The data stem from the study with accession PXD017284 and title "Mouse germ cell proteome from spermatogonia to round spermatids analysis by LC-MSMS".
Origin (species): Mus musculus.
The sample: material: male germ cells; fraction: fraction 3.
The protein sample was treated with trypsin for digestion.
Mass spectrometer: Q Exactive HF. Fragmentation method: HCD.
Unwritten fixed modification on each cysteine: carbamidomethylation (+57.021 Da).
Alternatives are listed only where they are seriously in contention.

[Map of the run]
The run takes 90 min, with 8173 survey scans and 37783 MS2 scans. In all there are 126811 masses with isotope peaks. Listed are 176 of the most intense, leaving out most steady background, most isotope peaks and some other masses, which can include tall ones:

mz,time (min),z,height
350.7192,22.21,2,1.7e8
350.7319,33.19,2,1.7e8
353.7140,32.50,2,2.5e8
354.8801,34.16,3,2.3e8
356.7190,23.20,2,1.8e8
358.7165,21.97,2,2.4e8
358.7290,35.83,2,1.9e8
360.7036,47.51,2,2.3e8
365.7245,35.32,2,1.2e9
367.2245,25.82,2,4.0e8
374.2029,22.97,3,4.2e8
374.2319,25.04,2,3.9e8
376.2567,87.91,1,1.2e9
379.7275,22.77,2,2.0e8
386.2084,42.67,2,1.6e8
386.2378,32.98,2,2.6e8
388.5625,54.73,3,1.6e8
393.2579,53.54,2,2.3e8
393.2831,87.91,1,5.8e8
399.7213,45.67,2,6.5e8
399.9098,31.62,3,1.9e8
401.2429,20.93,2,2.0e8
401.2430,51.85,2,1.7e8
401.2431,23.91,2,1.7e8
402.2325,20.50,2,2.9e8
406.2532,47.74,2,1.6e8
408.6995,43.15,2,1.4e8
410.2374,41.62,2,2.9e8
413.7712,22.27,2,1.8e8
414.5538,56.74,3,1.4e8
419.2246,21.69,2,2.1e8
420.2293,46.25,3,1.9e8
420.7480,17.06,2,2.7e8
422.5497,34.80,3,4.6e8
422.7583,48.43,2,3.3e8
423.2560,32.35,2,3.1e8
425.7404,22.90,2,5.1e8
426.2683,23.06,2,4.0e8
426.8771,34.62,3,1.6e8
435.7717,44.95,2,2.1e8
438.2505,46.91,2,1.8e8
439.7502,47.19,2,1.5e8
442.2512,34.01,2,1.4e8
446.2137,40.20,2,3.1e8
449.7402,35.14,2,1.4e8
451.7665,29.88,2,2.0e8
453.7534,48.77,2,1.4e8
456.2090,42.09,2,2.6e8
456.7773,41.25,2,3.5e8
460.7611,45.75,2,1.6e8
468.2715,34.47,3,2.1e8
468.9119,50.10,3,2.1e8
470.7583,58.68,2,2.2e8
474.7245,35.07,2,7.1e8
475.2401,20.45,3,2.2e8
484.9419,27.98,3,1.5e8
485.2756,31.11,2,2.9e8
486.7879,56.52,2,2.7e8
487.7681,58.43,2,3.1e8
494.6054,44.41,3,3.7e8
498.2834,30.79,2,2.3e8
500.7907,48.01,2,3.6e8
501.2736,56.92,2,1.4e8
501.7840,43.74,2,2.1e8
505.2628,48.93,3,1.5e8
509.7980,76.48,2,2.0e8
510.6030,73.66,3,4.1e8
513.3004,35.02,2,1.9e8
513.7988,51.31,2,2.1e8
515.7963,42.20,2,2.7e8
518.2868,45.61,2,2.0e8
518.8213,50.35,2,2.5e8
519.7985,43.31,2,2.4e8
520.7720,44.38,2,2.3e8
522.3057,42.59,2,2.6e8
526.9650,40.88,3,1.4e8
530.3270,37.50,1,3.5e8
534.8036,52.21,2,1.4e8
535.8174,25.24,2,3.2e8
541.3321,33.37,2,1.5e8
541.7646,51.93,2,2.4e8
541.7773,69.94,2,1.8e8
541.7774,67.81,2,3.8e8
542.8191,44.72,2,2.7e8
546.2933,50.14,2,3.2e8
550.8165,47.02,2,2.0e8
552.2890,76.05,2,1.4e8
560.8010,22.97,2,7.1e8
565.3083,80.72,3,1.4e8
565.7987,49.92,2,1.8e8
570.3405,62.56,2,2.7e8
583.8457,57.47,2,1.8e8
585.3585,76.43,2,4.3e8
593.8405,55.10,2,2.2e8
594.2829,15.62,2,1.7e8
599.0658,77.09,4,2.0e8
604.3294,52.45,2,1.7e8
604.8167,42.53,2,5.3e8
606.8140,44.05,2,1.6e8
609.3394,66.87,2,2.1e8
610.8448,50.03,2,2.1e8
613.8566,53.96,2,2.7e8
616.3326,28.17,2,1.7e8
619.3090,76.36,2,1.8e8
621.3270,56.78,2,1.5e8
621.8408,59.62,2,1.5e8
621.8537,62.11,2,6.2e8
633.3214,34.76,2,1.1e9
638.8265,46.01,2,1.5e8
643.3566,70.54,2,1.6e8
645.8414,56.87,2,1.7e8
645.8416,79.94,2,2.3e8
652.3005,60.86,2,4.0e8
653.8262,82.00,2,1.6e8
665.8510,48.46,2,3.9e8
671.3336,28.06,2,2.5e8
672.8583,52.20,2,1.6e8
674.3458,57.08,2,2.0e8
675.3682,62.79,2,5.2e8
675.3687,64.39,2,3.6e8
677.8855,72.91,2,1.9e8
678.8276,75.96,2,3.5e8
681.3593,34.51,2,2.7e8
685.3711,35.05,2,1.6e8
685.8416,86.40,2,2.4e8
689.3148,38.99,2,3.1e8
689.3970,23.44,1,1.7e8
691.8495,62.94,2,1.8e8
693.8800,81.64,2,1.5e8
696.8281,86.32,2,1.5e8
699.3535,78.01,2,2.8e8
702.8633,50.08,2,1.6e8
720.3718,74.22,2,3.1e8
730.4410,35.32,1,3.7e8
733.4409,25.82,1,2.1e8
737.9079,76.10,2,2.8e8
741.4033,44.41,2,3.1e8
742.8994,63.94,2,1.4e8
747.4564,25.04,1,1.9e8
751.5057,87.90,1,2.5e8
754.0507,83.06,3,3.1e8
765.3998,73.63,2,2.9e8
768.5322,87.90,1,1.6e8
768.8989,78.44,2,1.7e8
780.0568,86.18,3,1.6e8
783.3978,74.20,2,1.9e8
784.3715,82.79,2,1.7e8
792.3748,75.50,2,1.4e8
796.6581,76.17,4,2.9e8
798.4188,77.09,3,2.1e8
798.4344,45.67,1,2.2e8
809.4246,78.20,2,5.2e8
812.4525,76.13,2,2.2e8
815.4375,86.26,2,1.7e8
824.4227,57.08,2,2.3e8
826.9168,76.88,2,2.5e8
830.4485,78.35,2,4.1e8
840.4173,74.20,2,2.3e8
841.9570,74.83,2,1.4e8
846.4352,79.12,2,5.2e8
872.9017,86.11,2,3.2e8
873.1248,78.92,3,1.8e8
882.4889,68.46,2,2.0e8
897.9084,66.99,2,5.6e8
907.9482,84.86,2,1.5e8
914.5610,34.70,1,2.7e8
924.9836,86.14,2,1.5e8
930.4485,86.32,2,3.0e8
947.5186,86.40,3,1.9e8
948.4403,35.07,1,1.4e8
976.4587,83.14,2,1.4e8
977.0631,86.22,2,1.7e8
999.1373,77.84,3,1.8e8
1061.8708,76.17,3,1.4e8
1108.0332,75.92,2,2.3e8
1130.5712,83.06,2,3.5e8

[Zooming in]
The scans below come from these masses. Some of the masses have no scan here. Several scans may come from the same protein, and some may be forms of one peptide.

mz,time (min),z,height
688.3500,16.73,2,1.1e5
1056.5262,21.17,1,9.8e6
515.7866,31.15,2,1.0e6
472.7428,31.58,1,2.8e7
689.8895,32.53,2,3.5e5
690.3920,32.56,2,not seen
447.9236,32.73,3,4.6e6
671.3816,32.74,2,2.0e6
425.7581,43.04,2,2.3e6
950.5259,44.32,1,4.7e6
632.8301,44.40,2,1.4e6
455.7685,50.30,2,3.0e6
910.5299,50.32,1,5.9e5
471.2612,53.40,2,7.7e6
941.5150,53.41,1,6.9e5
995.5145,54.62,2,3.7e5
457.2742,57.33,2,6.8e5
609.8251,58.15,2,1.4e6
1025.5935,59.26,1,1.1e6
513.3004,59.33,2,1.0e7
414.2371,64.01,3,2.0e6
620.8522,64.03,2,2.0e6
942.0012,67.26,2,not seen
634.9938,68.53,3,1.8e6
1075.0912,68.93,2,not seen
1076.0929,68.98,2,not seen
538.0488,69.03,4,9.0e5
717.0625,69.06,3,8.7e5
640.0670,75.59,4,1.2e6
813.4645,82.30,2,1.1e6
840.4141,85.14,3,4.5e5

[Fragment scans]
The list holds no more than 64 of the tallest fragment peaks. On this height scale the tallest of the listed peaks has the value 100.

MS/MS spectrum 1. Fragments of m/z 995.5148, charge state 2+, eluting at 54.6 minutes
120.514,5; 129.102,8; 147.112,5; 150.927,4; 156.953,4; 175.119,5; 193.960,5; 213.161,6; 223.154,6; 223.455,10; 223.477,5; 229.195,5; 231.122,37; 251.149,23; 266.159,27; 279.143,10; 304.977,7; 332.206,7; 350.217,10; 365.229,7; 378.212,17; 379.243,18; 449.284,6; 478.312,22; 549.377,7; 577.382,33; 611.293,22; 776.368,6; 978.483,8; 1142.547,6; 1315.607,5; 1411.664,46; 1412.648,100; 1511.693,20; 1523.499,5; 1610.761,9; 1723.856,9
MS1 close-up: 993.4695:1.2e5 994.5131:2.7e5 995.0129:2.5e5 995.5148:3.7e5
Best match: KHLVVPGDTITTDTGFMR at M+2
How sure: highly likely
Protein: Exosome complex component RRP4 (Exosc2, Q8VBV3)
Peak annotations: 175.12: y1, 611.29: y5, 1142.55: y10, 1411.66: y13, 266.16: b2, 379.24: b3, 478.31: b4, 577.38: b5, 350.22: int. HLV, 449.28: int. HLVV

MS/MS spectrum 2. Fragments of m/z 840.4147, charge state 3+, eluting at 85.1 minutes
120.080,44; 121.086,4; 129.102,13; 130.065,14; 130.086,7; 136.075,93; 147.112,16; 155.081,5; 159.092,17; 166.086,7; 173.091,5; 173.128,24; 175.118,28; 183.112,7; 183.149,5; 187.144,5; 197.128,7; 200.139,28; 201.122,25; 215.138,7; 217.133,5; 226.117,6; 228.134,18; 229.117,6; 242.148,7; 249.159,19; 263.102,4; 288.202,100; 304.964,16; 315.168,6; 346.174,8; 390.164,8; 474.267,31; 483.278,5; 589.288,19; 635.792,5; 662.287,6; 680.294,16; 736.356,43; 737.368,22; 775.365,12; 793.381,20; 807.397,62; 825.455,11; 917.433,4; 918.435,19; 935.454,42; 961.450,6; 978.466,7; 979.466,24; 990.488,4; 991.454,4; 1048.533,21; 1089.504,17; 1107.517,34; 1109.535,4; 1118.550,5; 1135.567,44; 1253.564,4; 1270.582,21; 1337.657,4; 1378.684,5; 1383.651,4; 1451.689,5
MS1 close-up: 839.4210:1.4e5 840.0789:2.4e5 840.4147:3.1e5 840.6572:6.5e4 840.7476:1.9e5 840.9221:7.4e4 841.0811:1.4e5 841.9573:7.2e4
Best match: EADNLHLWQYISLQAFDADLR at M+1
How sure: almost certain
Protein: FIGNL1-interacting regulator of recombination and mitosis (Firrm, Q3TQQ9)
Peak annotations: 175.12: y1, 288.20: y2, 474.27: y4, 589.29: y5, 736.36: y6, 807.40: y7, 935.45: y8, 1048.53: y9, 1135.57: y10, 680.29: b6, 793.38: b7, 979.47: b8, 1107.52: b9, 1270.58: b10, 635.79: b10²⁺, 1383.65: b11, 917.43: y8-H2O, 918.44: y8-NH3, 1118.55: y10-NH3, 662.29: b6-H2O, 775.37: b7-H2O, 961.45: b8-H2O, 1089.50: b9-H2O, 1253.56: b10-NH3, 173.09: a2, 173.13: int. IS-CO, 183.11: int. IS-H2O, 200.14: int. NL-CO, 201.12: int. IS, 228.13: int. NL, 229.12: int. DL, 242.15: int. LQ, 263.10: int. FD, 120.08: immonium F, 136.08: immonium Y, 159.09: immonium W, 121.09: immonium F isotope

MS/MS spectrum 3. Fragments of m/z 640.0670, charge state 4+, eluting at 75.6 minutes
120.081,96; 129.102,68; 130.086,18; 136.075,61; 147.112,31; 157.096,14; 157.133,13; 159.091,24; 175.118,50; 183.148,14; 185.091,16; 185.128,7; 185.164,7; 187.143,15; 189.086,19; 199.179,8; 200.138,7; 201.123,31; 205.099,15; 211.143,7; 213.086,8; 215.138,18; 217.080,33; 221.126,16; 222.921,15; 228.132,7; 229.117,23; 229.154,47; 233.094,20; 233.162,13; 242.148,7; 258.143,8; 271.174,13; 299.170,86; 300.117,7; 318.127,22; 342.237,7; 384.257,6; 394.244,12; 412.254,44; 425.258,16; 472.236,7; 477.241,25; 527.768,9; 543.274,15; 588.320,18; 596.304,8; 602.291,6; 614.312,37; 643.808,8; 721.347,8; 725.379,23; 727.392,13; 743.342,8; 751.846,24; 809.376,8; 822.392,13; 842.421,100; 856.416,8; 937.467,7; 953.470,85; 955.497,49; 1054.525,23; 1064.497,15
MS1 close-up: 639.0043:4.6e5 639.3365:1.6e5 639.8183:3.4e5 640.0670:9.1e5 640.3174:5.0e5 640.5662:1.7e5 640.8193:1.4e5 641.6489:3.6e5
Best match: KEVDAALDIVSETMTPMHYHLR at M+1
How sure: almost certain
Protein: Paladin (Pald1, P70261)
Peak annotations: 175.12: y1, 425.26: y3, 588.32: y4, 725.38: y5, 856.42: y6, 953.47: y7, 477.24: y7²⁺, 1054.53: y8, 527.77: y8²⁺, 643.81: y10²⁺, 751.85: y12²⁺, 258.14: b2, 472.24: b4, 543.27: b5, 614.31: b6, 727.39: b7, 842.42: b8, 955.50: b9, 271.17: y2-NH3, 743.34: y12-NH3²⁺, 596.30: b6-H2O, 157.13: int. AL-CO, 185.13: int. AL, 189.09: int. SE-CO, 201.12: int. EV-CO, 205.10: int. TM-CO, 217.08: int. SE, 229.12: int. EV, 233.09: int. TM, 300.12: int. SET-H2O, 318.13: int. SET, 136.08: immonium Y

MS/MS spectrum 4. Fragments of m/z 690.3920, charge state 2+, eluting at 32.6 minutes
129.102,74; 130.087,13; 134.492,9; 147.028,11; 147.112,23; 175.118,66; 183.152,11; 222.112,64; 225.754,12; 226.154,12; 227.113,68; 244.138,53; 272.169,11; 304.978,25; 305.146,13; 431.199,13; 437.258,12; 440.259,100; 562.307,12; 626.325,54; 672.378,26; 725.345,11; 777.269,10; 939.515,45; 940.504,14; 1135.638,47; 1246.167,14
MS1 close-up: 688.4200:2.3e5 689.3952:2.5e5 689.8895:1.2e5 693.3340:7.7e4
Best match: SRPTVLVGEPAPR at M+1
How sure: highly likely
Protein: Zinc finger and SCAN domain-containing protein 26 (Zscan26, Q5RJ54)
Peak annotations: 175.12: y1, 272.17: y2, 440.26: y4, 626.33: y6, 1135.64: y11, 244.14: b2, 939.52: b9, 305.15: y6-NH3²⁺, 227.11: b2-NH3

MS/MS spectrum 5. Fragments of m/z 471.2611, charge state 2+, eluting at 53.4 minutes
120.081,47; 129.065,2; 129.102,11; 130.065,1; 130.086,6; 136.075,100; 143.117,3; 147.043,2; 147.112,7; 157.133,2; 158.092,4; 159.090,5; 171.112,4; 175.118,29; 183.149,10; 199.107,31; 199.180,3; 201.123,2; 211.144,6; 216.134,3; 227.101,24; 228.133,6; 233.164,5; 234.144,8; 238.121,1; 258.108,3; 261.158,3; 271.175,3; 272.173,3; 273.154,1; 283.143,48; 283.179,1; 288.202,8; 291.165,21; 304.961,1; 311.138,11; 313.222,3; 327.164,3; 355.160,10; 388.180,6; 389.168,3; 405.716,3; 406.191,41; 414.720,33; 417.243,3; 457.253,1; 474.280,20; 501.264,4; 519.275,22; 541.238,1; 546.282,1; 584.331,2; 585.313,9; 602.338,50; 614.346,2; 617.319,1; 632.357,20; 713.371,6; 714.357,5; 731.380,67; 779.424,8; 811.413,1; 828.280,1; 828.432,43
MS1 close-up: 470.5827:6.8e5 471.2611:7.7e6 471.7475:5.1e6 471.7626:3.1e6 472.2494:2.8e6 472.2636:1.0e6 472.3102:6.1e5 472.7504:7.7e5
Best match: LPEQWLR
How sure: almost certain
Protein: tRNA (32-2'-O)-methyltransferase regulator THADA (Thada, A8C756)
Peak annotations: 175.12: y1, 288.20: y2, 474.28: y3, 602.34: y4, 731.38: y5, 828.43: y6, 414.72: y6²⁺, 211.14: b2, 158.09: y1-NH3, 271.18: y2-NH3, 457.25: y3-NH3, 584.33: y4-H2O, 585.31: y4-NH3, 713.37: y5-H2O, 714.36: y5-NH3, 811.41: y6-NH3, 405.72: y6-H2O²⁺, 183.15: a2, 355.16: int. PEQ, 541.24: int. PEQW, 159.09: immonium W

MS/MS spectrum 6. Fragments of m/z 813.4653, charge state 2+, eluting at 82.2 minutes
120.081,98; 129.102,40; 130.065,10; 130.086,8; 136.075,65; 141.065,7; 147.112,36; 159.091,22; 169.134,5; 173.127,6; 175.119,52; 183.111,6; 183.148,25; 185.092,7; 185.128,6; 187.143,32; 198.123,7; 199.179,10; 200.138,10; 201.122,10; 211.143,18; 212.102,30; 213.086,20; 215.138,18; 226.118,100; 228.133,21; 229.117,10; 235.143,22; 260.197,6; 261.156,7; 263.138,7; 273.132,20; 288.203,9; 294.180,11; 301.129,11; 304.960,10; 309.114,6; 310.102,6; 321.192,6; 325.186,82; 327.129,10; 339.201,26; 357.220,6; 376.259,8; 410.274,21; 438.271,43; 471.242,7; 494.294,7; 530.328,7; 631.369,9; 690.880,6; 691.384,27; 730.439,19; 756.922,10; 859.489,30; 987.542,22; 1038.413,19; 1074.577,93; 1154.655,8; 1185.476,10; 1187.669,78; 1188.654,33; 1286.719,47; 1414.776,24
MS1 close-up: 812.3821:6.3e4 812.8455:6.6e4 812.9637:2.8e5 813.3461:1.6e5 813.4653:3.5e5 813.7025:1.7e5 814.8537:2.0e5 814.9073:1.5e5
Best match: IPQVLSQEVTELLR at M+1
How sure: almost certain
Protein: Wee1-like protein kinase (Wee1, P47810)
Peak annotations: 175.12: y1, 288.20: y2, 530.33: y4, 631.37: y5, 730.44: y6, 859.49: y7, 987.54: y8, 1074.58: y9, 1187.67: y10, 1286.72: y11, 1414.78: y12, 211.14: b2, 339.20: b3, 438.27: b4, 321.19: b3-H2O, 183.15: a2, 410.27: a4, 325.19: int. PQV

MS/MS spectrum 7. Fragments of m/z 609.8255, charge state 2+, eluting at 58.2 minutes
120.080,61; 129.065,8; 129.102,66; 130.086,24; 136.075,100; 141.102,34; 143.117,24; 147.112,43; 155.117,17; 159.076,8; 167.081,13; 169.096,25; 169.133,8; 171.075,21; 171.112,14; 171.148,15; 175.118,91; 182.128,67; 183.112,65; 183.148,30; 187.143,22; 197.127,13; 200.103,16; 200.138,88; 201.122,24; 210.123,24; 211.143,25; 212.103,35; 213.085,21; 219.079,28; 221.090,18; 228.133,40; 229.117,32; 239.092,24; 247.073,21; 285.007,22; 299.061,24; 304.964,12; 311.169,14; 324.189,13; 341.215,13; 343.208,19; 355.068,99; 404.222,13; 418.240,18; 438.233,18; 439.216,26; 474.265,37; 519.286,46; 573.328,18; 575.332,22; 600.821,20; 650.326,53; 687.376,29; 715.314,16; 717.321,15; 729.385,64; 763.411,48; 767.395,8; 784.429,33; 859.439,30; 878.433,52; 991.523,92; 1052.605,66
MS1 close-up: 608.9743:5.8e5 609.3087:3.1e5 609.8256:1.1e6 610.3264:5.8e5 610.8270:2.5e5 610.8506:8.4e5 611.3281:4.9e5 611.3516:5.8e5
Best match: QVLDLMTTAAR
How sure: almost certain
Protein: Membrane-associated guanylate kinase, WW and PDZ domain-containing protein 3 (Magi3, Q9EQJ9)
Peak annotations: 175.12: y1, 418.24: y4, 519.29: y5, 650.33: y6, 763.41: y7, 878.43: y8, 991.52: y9, 228.13: b2, 341.22: b3, 210.12: b2-H2O, 324.19: b3-NH3, 438.23: b4-H2O, 439.22: b4-NH3, 200.14: a2, 600.82: p-H2O²⁺

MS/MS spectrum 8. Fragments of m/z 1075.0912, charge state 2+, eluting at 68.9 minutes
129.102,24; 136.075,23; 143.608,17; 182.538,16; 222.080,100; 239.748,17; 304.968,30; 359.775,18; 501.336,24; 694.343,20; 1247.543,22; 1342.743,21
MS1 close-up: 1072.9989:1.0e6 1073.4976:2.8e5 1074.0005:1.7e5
Best match: KVEHEALGSSLLTGPEGLLAK
How sure: about even
Protein: KAT8 regulatory NSL complex subunit 2 (Kansl2, Q8BQR4), if the peptide is right
Peak annotations: 501.34: y5, 1342.74: y14, 694.34: b6, 129.10: y1-H2O

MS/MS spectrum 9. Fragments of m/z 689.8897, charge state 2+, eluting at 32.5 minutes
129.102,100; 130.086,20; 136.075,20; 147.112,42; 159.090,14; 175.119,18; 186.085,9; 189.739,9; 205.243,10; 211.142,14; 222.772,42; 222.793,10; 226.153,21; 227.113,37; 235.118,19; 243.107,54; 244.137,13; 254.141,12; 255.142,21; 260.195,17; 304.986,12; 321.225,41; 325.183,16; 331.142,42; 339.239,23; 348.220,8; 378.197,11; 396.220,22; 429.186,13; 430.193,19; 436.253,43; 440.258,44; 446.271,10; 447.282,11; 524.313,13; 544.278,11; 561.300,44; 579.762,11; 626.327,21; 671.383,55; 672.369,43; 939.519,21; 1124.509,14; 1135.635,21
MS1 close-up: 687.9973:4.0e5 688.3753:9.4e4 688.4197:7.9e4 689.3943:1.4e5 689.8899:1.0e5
Best match: SRPTVLVGEPAPR
How sure: more likely than not
Protein: Zinc finger and SCAN domain-containing protein 26 (Zscan26, Q5RJ54), if the peptide is right
Peak annotations: 175.12: y1, 440.26: y4, 626.33: y6, 1135.64: y11, 244.14: b2, 939.52: b9, 255.14: y2-NH3, 227.11: b2-NH3

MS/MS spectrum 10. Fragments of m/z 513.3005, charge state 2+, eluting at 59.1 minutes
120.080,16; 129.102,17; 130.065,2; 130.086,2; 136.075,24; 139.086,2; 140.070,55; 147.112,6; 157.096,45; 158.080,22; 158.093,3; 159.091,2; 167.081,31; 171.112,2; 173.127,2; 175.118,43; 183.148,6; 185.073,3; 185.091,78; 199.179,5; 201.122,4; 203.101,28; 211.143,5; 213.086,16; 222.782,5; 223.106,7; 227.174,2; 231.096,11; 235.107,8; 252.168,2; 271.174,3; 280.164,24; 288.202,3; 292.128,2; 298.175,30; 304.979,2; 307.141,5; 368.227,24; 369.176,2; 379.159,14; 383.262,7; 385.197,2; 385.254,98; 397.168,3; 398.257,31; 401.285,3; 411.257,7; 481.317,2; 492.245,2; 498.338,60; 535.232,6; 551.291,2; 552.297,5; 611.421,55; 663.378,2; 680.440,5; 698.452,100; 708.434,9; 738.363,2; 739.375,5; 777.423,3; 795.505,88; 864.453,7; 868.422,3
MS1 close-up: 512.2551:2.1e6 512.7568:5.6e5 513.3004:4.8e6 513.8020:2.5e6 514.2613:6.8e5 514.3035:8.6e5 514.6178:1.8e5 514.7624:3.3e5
Best match: ETPSLLPLR
How sure: almost certain
Protein: Paladin (Pald1, P70261)
Peak annotations: 175.12: y1, 288.20: y2, 385.25: y3, 498.34: y4, 611.42: y5, 698.45: y6, 795.51: y7, 398.26: y7²⁺, 231.10: b2, 158.09: y1-NH3, 271.17: y2-NH3, 368.23: y3-NH3, 680.44: y6-H2O, 213.09: b2-H2O, 397.17: b4-H2O, 203.10: a2, 157.10: int. PS-CO, 167.08: int. PS-H2O, 173.13: int. SL-CO, 183.15: int. LP-CO, 185.09: int. PS, 199.18: int. LL-CO, 201.12: int. SL, 211.14: int. LP, 227.17: int. LL, 280.16: int. PSL-H2O, 298.18: int. PSL, 411.26: int. PSLL

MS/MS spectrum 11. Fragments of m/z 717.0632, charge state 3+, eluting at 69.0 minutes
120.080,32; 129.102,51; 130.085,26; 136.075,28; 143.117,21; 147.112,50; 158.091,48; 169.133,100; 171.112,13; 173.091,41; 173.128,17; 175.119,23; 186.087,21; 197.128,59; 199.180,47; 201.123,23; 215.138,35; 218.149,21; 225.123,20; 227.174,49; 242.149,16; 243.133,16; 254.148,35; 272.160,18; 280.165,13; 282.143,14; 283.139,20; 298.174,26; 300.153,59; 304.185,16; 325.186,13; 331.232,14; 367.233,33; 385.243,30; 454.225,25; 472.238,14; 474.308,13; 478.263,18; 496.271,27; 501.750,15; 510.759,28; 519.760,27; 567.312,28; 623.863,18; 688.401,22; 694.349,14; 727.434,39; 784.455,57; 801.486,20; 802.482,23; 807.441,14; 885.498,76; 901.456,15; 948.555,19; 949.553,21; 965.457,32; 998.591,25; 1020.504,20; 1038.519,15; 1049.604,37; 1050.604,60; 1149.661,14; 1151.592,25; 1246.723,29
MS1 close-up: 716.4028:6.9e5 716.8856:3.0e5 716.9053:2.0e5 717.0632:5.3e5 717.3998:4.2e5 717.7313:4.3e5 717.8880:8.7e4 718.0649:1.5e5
Best match: KVEHEALGSSLLTGPEGLLAK
How sure: almost certain
Protein: KAT8 regulatory NSL complex subunit 2 (Kansl2, Q8BQR4)
Peak annotations: 147.11: y1, 218.15: y2, 331.23: y3, 727.43: y7, 784.46: y8, 885.50: y9, 998.59: y10, 694.35: b6, 807.44: b7, 1038.52: b10, 519.76: b10²⁺, 1151.59: b11, 129.10: y1-H2O, 130.09: y1-NH3, 201.12: y2-NH3, 1020.50: b10-H2O, 510.76: b10-H2O²⁺, 901.46: b18-NH3²⁺, 242.15: int. ALG, 254.15: int. LTG-H2O, 272.16: int. LTG, 282.14: int. EGL-H2O, 300.15: int. EGL, 385.24: int. LLTG

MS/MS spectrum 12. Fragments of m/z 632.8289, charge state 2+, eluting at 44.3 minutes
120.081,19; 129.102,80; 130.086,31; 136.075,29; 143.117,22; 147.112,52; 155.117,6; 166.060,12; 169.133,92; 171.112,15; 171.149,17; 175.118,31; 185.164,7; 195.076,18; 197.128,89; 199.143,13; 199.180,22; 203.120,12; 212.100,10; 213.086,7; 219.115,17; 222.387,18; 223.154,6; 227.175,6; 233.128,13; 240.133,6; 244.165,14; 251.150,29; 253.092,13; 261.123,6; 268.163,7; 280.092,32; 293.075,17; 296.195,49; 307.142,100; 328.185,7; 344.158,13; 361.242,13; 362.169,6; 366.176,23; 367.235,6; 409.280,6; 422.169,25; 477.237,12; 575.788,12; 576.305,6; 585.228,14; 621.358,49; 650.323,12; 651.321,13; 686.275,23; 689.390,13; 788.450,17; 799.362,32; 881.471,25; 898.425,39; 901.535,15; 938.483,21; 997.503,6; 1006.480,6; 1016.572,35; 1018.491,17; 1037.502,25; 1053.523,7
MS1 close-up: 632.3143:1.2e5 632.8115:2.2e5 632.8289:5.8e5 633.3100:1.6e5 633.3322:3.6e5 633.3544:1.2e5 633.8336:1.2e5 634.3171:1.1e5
Best match: VAPVVITYN(deam)CK
How sure: almost certain
Protein: Paladin (Pald1, P70261)
Peak annotations: 147.11: y1, 307.14: y2, 422.17: y3, 585.23: y4, 686.28: y5, 799.36: y6, 898.43: y7, 997.50: y8, 171.11: b2, 268.16: b3, 367.24: b4, 129.10: y1-H2O, 130.09: y1-NH3, 143.12: a2, 296.20: int. PVV, 409.28: int. PVVI, 136.08: immonium Y

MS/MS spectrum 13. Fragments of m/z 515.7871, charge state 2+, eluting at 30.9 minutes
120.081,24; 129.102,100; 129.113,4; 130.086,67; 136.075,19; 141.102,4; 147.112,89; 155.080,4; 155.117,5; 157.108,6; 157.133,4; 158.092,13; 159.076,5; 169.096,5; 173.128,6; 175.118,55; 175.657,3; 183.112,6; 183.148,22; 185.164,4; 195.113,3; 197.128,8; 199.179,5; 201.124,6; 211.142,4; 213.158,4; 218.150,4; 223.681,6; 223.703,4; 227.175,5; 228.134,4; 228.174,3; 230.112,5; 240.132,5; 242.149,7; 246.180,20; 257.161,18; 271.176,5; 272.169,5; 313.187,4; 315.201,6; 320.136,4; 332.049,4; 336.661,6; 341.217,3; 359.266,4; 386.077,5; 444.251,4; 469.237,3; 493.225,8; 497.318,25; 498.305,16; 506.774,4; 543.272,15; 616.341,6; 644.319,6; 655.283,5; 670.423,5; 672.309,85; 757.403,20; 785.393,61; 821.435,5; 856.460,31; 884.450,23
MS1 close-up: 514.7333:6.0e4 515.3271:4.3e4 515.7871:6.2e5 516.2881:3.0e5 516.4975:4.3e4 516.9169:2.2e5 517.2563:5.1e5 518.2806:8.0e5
Best match: RPSAMELVK
How sure: highly likely
Protein: Wee1-like protein kinase (Wee1, P47810)
Peak annotations: 147.11: y1, 246.18: y2, 359.27: y3, 543.27: b5, 672.31: b6, 336.66: b6²⁺, 785.39: b7, 884.45: b8, 129.10: y1-H2O, 130.09: y1-NH3, 856.46: y8-H2O, 655.28: b6-NH3, 129.11: a1, 644.32: a6, 757.40: a7, 506.77: p-H2O²⁺, 159.08: int. SA, 185.16: int. LV-CO, 213.16: int. LV

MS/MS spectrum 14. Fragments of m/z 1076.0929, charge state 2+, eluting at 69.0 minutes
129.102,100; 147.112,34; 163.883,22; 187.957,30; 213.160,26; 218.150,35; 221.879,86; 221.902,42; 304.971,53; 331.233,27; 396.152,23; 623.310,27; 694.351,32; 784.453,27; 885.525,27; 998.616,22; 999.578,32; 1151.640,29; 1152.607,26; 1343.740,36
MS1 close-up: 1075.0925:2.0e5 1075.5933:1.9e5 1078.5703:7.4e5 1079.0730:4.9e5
Best match: KVEHEALGSSLLTGPEGLLAK at M+2
How sure: highly likely
Protein: KAT8 regulatory NSL complex subunit 2 (Kansl2, Q8BQR4)
Peak annotations: 147.11: y1, 218.15: y2, 331.23: y3, 784.45: y8, 623.31: b5, 694.35: b6, 129.10: y1-H2O, 396.15: int. EHE

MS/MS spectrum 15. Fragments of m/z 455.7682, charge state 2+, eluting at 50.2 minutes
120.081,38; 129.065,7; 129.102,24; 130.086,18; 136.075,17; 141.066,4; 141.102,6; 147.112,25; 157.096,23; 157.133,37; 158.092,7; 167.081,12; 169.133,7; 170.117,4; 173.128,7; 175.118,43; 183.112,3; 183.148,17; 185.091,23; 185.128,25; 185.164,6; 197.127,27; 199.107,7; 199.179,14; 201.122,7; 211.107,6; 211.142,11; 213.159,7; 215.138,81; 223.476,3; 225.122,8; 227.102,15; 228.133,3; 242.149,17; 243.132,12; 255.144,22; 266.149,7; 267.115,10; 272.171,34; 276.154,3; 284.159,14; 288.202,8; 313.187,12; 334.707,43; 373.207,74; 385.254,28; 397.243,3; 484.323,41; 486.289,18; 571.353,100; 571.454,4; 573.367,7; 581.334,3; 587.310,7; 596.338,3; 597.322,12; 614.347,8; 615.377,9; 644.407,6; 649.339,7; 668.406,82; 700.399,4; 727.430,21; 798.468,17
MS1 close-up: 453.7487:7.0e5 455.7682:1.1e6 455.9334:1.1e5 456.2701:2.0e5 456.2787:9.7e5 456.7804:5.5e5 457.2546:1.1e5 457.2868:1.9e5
Best match: ELPSVLPR
How sure: almost certain
Protein: FIGNL1-interacting regulator of recombination and mitosis (Firrm, Q3TQQ9)
Peak annotations: 175.12: y1, 272.17: y2, 385.25: y3, 484.32: y4, 571.35: y5, 668.41: y6, 334.71: y6²⁺, 243.13: b2, 158.09: y1-NH3, 255.14: y2-NH3, 225.12: b2-H2O, 215.14: a2, 157.10: int. PS-CO, 167.08: int. PS-H2O, 183.15: int. LP-CO, 185.09: int. PS, 185.16: int. VL-CO, 211.14: int. LP, 213.16: int. VL, 266.15: int. PSV-H2O, 284.16: int. PSV, 397.24: int. LPSV

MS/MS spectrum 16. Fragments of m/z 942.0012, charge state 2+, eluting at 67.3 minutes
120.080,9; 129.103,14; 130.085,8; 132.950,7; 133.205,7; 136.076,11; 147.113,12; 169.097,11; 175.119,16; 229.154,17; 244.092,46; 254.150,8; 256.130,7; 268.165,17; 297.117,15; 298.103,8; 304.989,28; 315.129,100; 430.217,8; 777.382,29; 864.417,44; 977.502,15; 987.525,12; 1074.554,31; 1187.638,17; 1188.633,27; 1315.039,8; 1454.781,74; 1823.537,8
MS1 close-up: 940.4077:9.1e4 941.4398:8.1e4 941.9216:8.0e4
Best match: QDALPAVLSASSPQQLTR at M+1
How sure: highly likely
Protein: tRNA (32-2'-O)-methyltransferase regulator THADA (Thada, A8C756)
Peak annotations: 175.12: y1, 987.53: y9, 1074.55: y10, 1187.64: y11, 244.09: b2, 315.13: b3, 297.12: b3-H2O, 298.10: b3-NH3, 169.10: int. PA, 268.17: int. PAV, 1188.63: y11 isotope

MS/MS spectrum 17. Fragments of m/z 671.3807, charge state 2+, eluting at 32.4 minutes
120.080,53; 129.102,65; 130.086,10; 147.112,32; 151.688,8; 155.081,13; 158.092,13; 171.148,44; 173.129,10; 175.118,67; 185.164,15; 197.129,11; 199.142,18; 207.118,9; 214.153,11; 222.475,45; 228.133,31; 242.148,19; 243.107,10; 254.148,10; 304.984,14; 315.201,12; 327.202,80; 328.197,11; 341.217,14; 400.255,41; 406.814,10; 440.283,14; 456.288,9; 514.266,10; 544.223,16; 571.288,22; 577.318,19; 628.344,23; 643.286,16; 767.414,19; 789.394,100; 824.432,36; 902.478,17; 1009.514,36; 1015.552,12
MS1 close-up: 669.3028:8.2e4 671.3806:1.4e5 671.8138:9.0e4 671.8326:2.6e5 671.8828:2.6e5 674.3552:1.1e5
Best match: VVQLLPDGHHVK
How sure: almost certain
Protein: Paladin (Pald1, P70261)
Peak annotations: 147.11: y1, 577.32: y5, 789.39: y7, 902.48: y8, 1015.55: y9, 199.14: b2, 327.20: b3, 440.28: b4, 129.10: y1-H2O, 130.09: y1-NH3, 171.15: a2, 341.22: int. VQL, 544.22: int. PDGHH, 643.29: int. PDGHHV

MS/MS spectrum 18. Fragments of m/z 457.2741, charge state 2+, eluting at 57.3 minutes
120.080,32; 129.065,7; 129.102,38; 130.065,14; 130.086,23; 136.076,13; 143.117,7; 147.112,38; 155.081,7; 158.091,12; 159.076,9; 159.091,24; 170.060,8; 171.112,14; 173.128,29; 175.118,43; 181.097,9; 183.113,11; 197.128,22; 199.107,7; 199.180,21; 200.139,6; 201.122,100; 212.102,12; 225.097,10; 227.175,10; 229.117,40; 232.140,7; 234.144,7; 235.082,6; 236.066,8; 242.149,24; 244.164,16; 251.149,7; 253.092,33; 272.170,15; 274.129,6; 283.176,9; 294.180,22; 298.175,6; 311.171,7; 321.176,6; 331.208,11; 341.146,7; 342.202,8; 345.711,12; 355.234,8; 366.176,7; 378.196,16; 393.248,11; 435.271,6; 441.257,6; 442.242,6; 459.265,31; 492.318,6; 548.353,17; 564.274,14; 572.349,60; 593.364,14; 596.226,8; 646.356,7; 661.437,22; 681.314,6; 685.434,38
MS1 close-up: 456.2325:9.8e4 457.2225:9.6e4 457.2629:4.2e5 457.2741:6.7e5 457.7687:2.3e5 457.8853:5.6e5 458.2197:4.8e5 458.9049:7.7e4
Best match: DLLLQVGR
How sure: almost certain
Protein: Wee1-like protein kinase (Wee1, P47810)
Peak annotations: 175.12: y1, 232.14: y2, 331.21: y3, 459.27: y4, 572.35: y5, 685.43: y6, 229.12: b2, 342.20: b3, 158.09: y1-NH3, 441.26: y4-H2O, 442.24: y4-NH3, 201.12: a2, 355.23: int. LLQ

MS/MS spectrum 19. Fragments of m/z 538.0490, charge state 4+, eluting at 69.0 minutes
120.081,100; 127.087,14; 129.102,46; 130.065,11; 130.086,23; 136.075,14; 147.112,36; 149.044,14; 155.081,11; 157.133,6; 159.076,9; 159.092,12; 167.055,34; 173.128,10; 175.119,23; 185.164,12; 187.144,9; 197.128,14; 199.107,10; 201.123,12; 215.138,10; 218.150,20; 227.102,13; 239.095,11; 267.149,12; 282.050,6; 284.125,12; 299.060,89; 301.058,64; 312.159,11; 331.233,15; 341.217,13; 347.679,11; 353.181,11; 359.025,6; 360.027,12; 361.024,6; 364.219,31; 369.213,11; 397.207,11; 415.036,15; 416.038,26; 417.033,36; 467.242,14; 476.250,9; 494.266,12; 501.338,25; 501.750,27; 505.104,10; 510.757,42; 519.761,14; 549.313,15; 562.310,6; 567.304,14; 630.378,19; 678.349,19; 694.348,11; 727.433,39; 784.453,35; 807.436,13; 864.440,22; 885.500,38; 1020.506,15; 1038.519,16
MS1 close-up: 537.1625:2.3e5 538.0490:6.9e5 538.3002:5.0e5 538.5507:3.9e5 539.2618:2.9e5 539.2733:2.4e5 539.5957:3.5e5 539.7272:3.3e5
Same neutral mass as scan 11, at another charge and at about the same time. Recurring here: that scan's b10, b10²⁺, y1, y2, y3, y7, y8 and y9.
Best match: KVEHEALGSSLLTGPEGLLAK
How sure: almost certain
Protein: KAT8 regulatory NSL complex subunit 2 (Kansl2, Q8BQR4)
Peak annotations: 147.11: y1, 218.15: y2, 331.23: y3, 501.34: y5, 630.38: y6, 727.43: y7, 364.22: y7²⁺, 784.45: y8, 885.50: y9, 494.27: b4, 312.16: b5²⁺, 694.35: b6, 347.68: b6²⁺, 807.44: b7, 476.25: b9²⁺, 1038.52: b10, 519.76: b10²⁺, 129.10: y1-H2O, 130.09: y1-NH3, 201.12: y2-NH3, 467.24: b9-H2O²⁺, 1020.51: b10-H2O, 510.76: b10-H2O²⁺, 567.30: b11-H2O²⁺, 284.13: int. GPE, 369.21: int. LTGP, 397.21: int. PEGL

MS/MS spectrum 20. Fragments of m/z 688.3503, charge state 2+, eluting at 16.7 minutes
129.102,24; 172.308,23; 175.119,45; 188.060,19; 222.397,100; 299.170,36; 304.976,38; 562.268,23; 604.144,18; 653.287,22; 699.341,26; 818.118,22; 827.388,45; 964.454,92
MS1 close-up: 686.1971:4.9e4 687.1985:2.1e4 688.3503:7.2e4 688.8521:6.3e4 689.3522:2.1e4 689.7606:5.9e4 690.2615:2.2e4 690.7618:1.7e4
Best match: QGLIHQHCQVR
How sure: almost certain
Protein: tRNA (32-2'-O)-methyltransferase regulator THADA (Thada, A8C756)
Peak annotations: 175.12: y1, 562.27: y4, 699.34: y5, 827.39: y6, 964.45: y7, 299.17: b3

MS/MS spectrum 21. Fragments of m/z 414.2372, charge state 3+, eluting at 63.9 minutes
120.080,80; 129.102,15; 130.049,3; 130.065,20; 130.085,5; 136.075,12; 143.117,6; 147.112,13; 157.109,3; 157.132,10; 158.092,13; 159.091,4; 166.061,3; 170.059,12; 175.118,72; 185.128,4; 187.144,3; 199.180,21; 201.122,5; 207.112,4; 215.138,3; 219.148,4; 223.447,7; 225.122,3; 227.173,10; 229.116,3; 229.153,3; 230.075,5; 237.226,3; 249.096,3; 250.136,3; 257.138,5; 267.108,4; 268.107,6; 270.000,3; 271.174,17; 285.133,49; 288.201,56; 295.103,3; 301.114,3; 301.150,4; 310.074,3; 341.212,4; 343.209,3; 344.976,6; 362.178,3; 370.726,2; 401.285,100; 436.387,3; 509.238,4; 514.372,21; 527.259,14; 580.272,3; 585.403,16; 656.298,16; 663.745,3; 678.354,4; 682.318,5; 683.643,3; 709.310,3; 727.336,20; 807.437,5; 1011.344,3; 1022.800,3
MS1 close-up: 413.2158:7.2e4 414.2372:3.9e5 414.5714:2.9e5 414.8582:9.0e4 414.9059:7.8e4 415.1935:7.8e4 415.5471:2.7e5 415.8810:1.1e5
Best match: FHELEAIILR
How sure: almost certain
Protein: CXXC-type zinc finger protein 1 (Cxxc1, Q9CWW7)
Peak annotations: 175.12: y1, 288.20: y2, 401.29: y3, 514.37: y4, 585.40: y5, 285.13: b2, 527.26: b4, 656.30: b5, 727.34: b6, 157.11: y1-H2O, 158.09: y1-NH3, 271.17: y2-NH3, 257.14: a2, 157.13: int. AI-CO, 185.13: int. AI, 199.18: int. II-CO, 227.17: int. II, 249.10: int. HE-H2O, 267.11: int. HE, 120.08: immonium F

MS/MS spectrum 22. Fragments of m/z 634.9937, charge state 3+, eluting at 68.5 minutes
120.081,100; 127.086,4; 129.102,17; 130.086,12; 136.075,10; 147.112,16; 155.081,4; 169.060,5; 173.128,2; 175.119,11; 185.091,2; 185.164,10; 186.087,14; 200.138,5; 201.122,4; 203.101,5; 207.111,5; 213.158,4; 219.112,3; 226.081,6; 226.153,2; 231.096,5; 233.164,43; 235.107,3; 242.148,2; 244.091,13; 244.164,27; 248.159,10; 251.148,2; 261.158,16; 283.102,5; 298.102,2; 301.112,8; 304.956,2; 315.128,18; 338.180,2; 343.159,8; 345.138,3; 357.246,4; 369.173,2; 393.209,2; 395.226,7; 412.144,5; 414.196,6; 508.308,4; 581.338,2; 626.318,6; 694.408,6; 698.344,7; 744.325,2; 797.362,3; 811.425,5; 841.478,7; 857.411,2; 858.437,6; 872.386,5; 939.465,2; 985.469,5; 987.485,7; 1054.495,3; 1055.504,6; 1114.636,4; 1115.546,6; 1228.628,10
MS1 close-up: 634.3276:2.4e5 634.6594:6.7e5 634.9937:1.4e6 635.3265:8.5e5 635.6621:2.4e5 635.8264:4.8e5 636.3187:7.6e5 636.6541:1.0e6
Best match: FLANEVLQENYSHLPK at M+1
How sure: almost certain
Protein: Wee1-like protein kinase (Wee1, P47810)
Peak annotations: 147.11: y1, 244.16: y2, 357.25: y3, 581.34: y5, 858.44: y7, 987.49: y8, 1115.55: y9, 1228.63: y10, 261.16: b2, 129.10: y1-H2O, 130.09: y1-NH3, 226.15: y2-H2O, 233.16: a2, 185.16: int. VL-CO, 186.09: int. AN, 213.16: int. VL, 226.08: int. NE-H2O, 242.15: int. LQ, 244.09: int. NE, 251.15: int. HL, 315.13: int. ANE, 338.18: int. SHL, 343.16: int. NEV, 414.20: int. ANEV, 120.08: immonium F, 136.08: immonium Y

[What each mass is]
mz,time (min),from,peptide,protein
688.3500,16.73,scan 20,QGLIHQHCQVR,Thada
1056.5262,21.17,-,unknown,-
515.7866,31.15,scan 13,RPSAMELVK,Wee1
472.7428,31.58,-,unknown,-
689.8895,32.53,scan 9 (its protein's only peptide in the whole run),SRPTVLVGEPAPR (uncertain),"Zscan26, if the peptide is right (rests on one peptide)"
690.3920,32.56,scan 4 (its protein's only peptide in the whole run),SRPTVLVGEPAPR at M+1,Zscan26 (rests on one peptide)
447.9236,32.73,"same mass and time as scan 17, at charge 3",VVQLLPDGHHVK,Pald1
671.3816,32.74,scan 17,VVQLLPDGHHVK,Pald1
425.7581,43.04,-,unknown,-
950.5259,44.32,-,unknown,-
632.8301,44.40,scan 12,VAPVVITYN(deam)CK,Pald1
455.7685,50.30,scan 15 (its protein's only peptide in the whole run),ELPSVLPR,Firrm (rests on one peptide)
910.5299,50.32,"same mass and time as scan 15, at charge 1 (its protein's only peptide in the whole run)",ELPSVLPR,Firrm (rests on one peptide)
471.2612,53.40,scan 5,LPEQWLR,Thada
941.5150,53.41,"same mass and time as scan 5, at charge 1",LPEQWLR,Thada
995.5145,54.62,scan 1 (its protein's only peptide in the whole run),KHLVVPGDTITTDTGFMR at M+2,Exosc2 (rests on one peptide)
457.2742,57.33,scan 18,DLLLQVGR,Wee1
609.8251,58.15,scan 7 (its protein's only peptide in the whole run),QVLDLMTTAAR,Magi3 (rests on one peptide)
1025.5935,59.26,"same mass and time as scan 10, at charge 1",ETPSLLPLR,Pald1
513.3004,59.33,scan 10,ETPSLLPLR,Pald1
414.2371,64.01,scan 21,FHELEAIILR,Cxxc1
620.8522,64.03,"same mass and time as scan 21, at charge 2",FHELEAIILR,Cxxc1
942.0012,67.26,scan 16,QDALPAVLSASSPQQLTR at M+1,Thada
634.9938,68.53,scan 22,FLANEVLQENYSHLPK at M+1,Wee1
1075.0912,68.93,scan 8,KVEHEALGSSLLTGPEGLLAK (uncertain),"Kansl2, if the peptide is right"
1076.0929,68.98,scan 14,KVEHEALGSSLLTGPEGLLAK at M+2,Kansl2
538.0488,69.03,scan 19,KVEHEALGSSLLTGPEGLLAK,Kansl2
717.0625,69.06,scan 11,KVEHEALGSSLLTGPEGLLAK,Kansl2
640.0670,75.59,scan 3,KEVDAALDIVSETMTPMHYHLR at M+1,Pald1
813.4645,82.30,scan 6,IPQVLSQEVTELLR at M+1,Wee1
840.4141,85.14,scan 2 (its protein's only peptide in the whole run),EADNLHLWQYISLQAFDADLR at M+1,Firrm (rests on one peptide)

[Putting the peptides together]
- Scans 2 and 15: 2 peptides of FIGNL1-interacting regulator of recombination and mitosis (Firrm, Q3TQQ9). These scans cover residues 28-35 and 575-595 of its 903 residues.
- Scans 3, 10, 12 and 17: 4 peptides of Paladin (Pald1, P70261). These scans cover residues 59-69, 294-302 and 715-748 of its 859 residues.
- Scans 5, 16 and 20: 3 peptides of tRNA (32-2'-O)-methyltransferase regulator THADA (Thada, A8C756). These scans cover residues 619-629, 850-867 and 1125-1131 of its 1938 residues.
- Scans 6, 13, 18 and 22: 4 peptides of Wee1-like protein kinase (Wee1, P47810). These scans cover residues 404-411, 481-496, 533-546 and 556-564 of its 646 residues.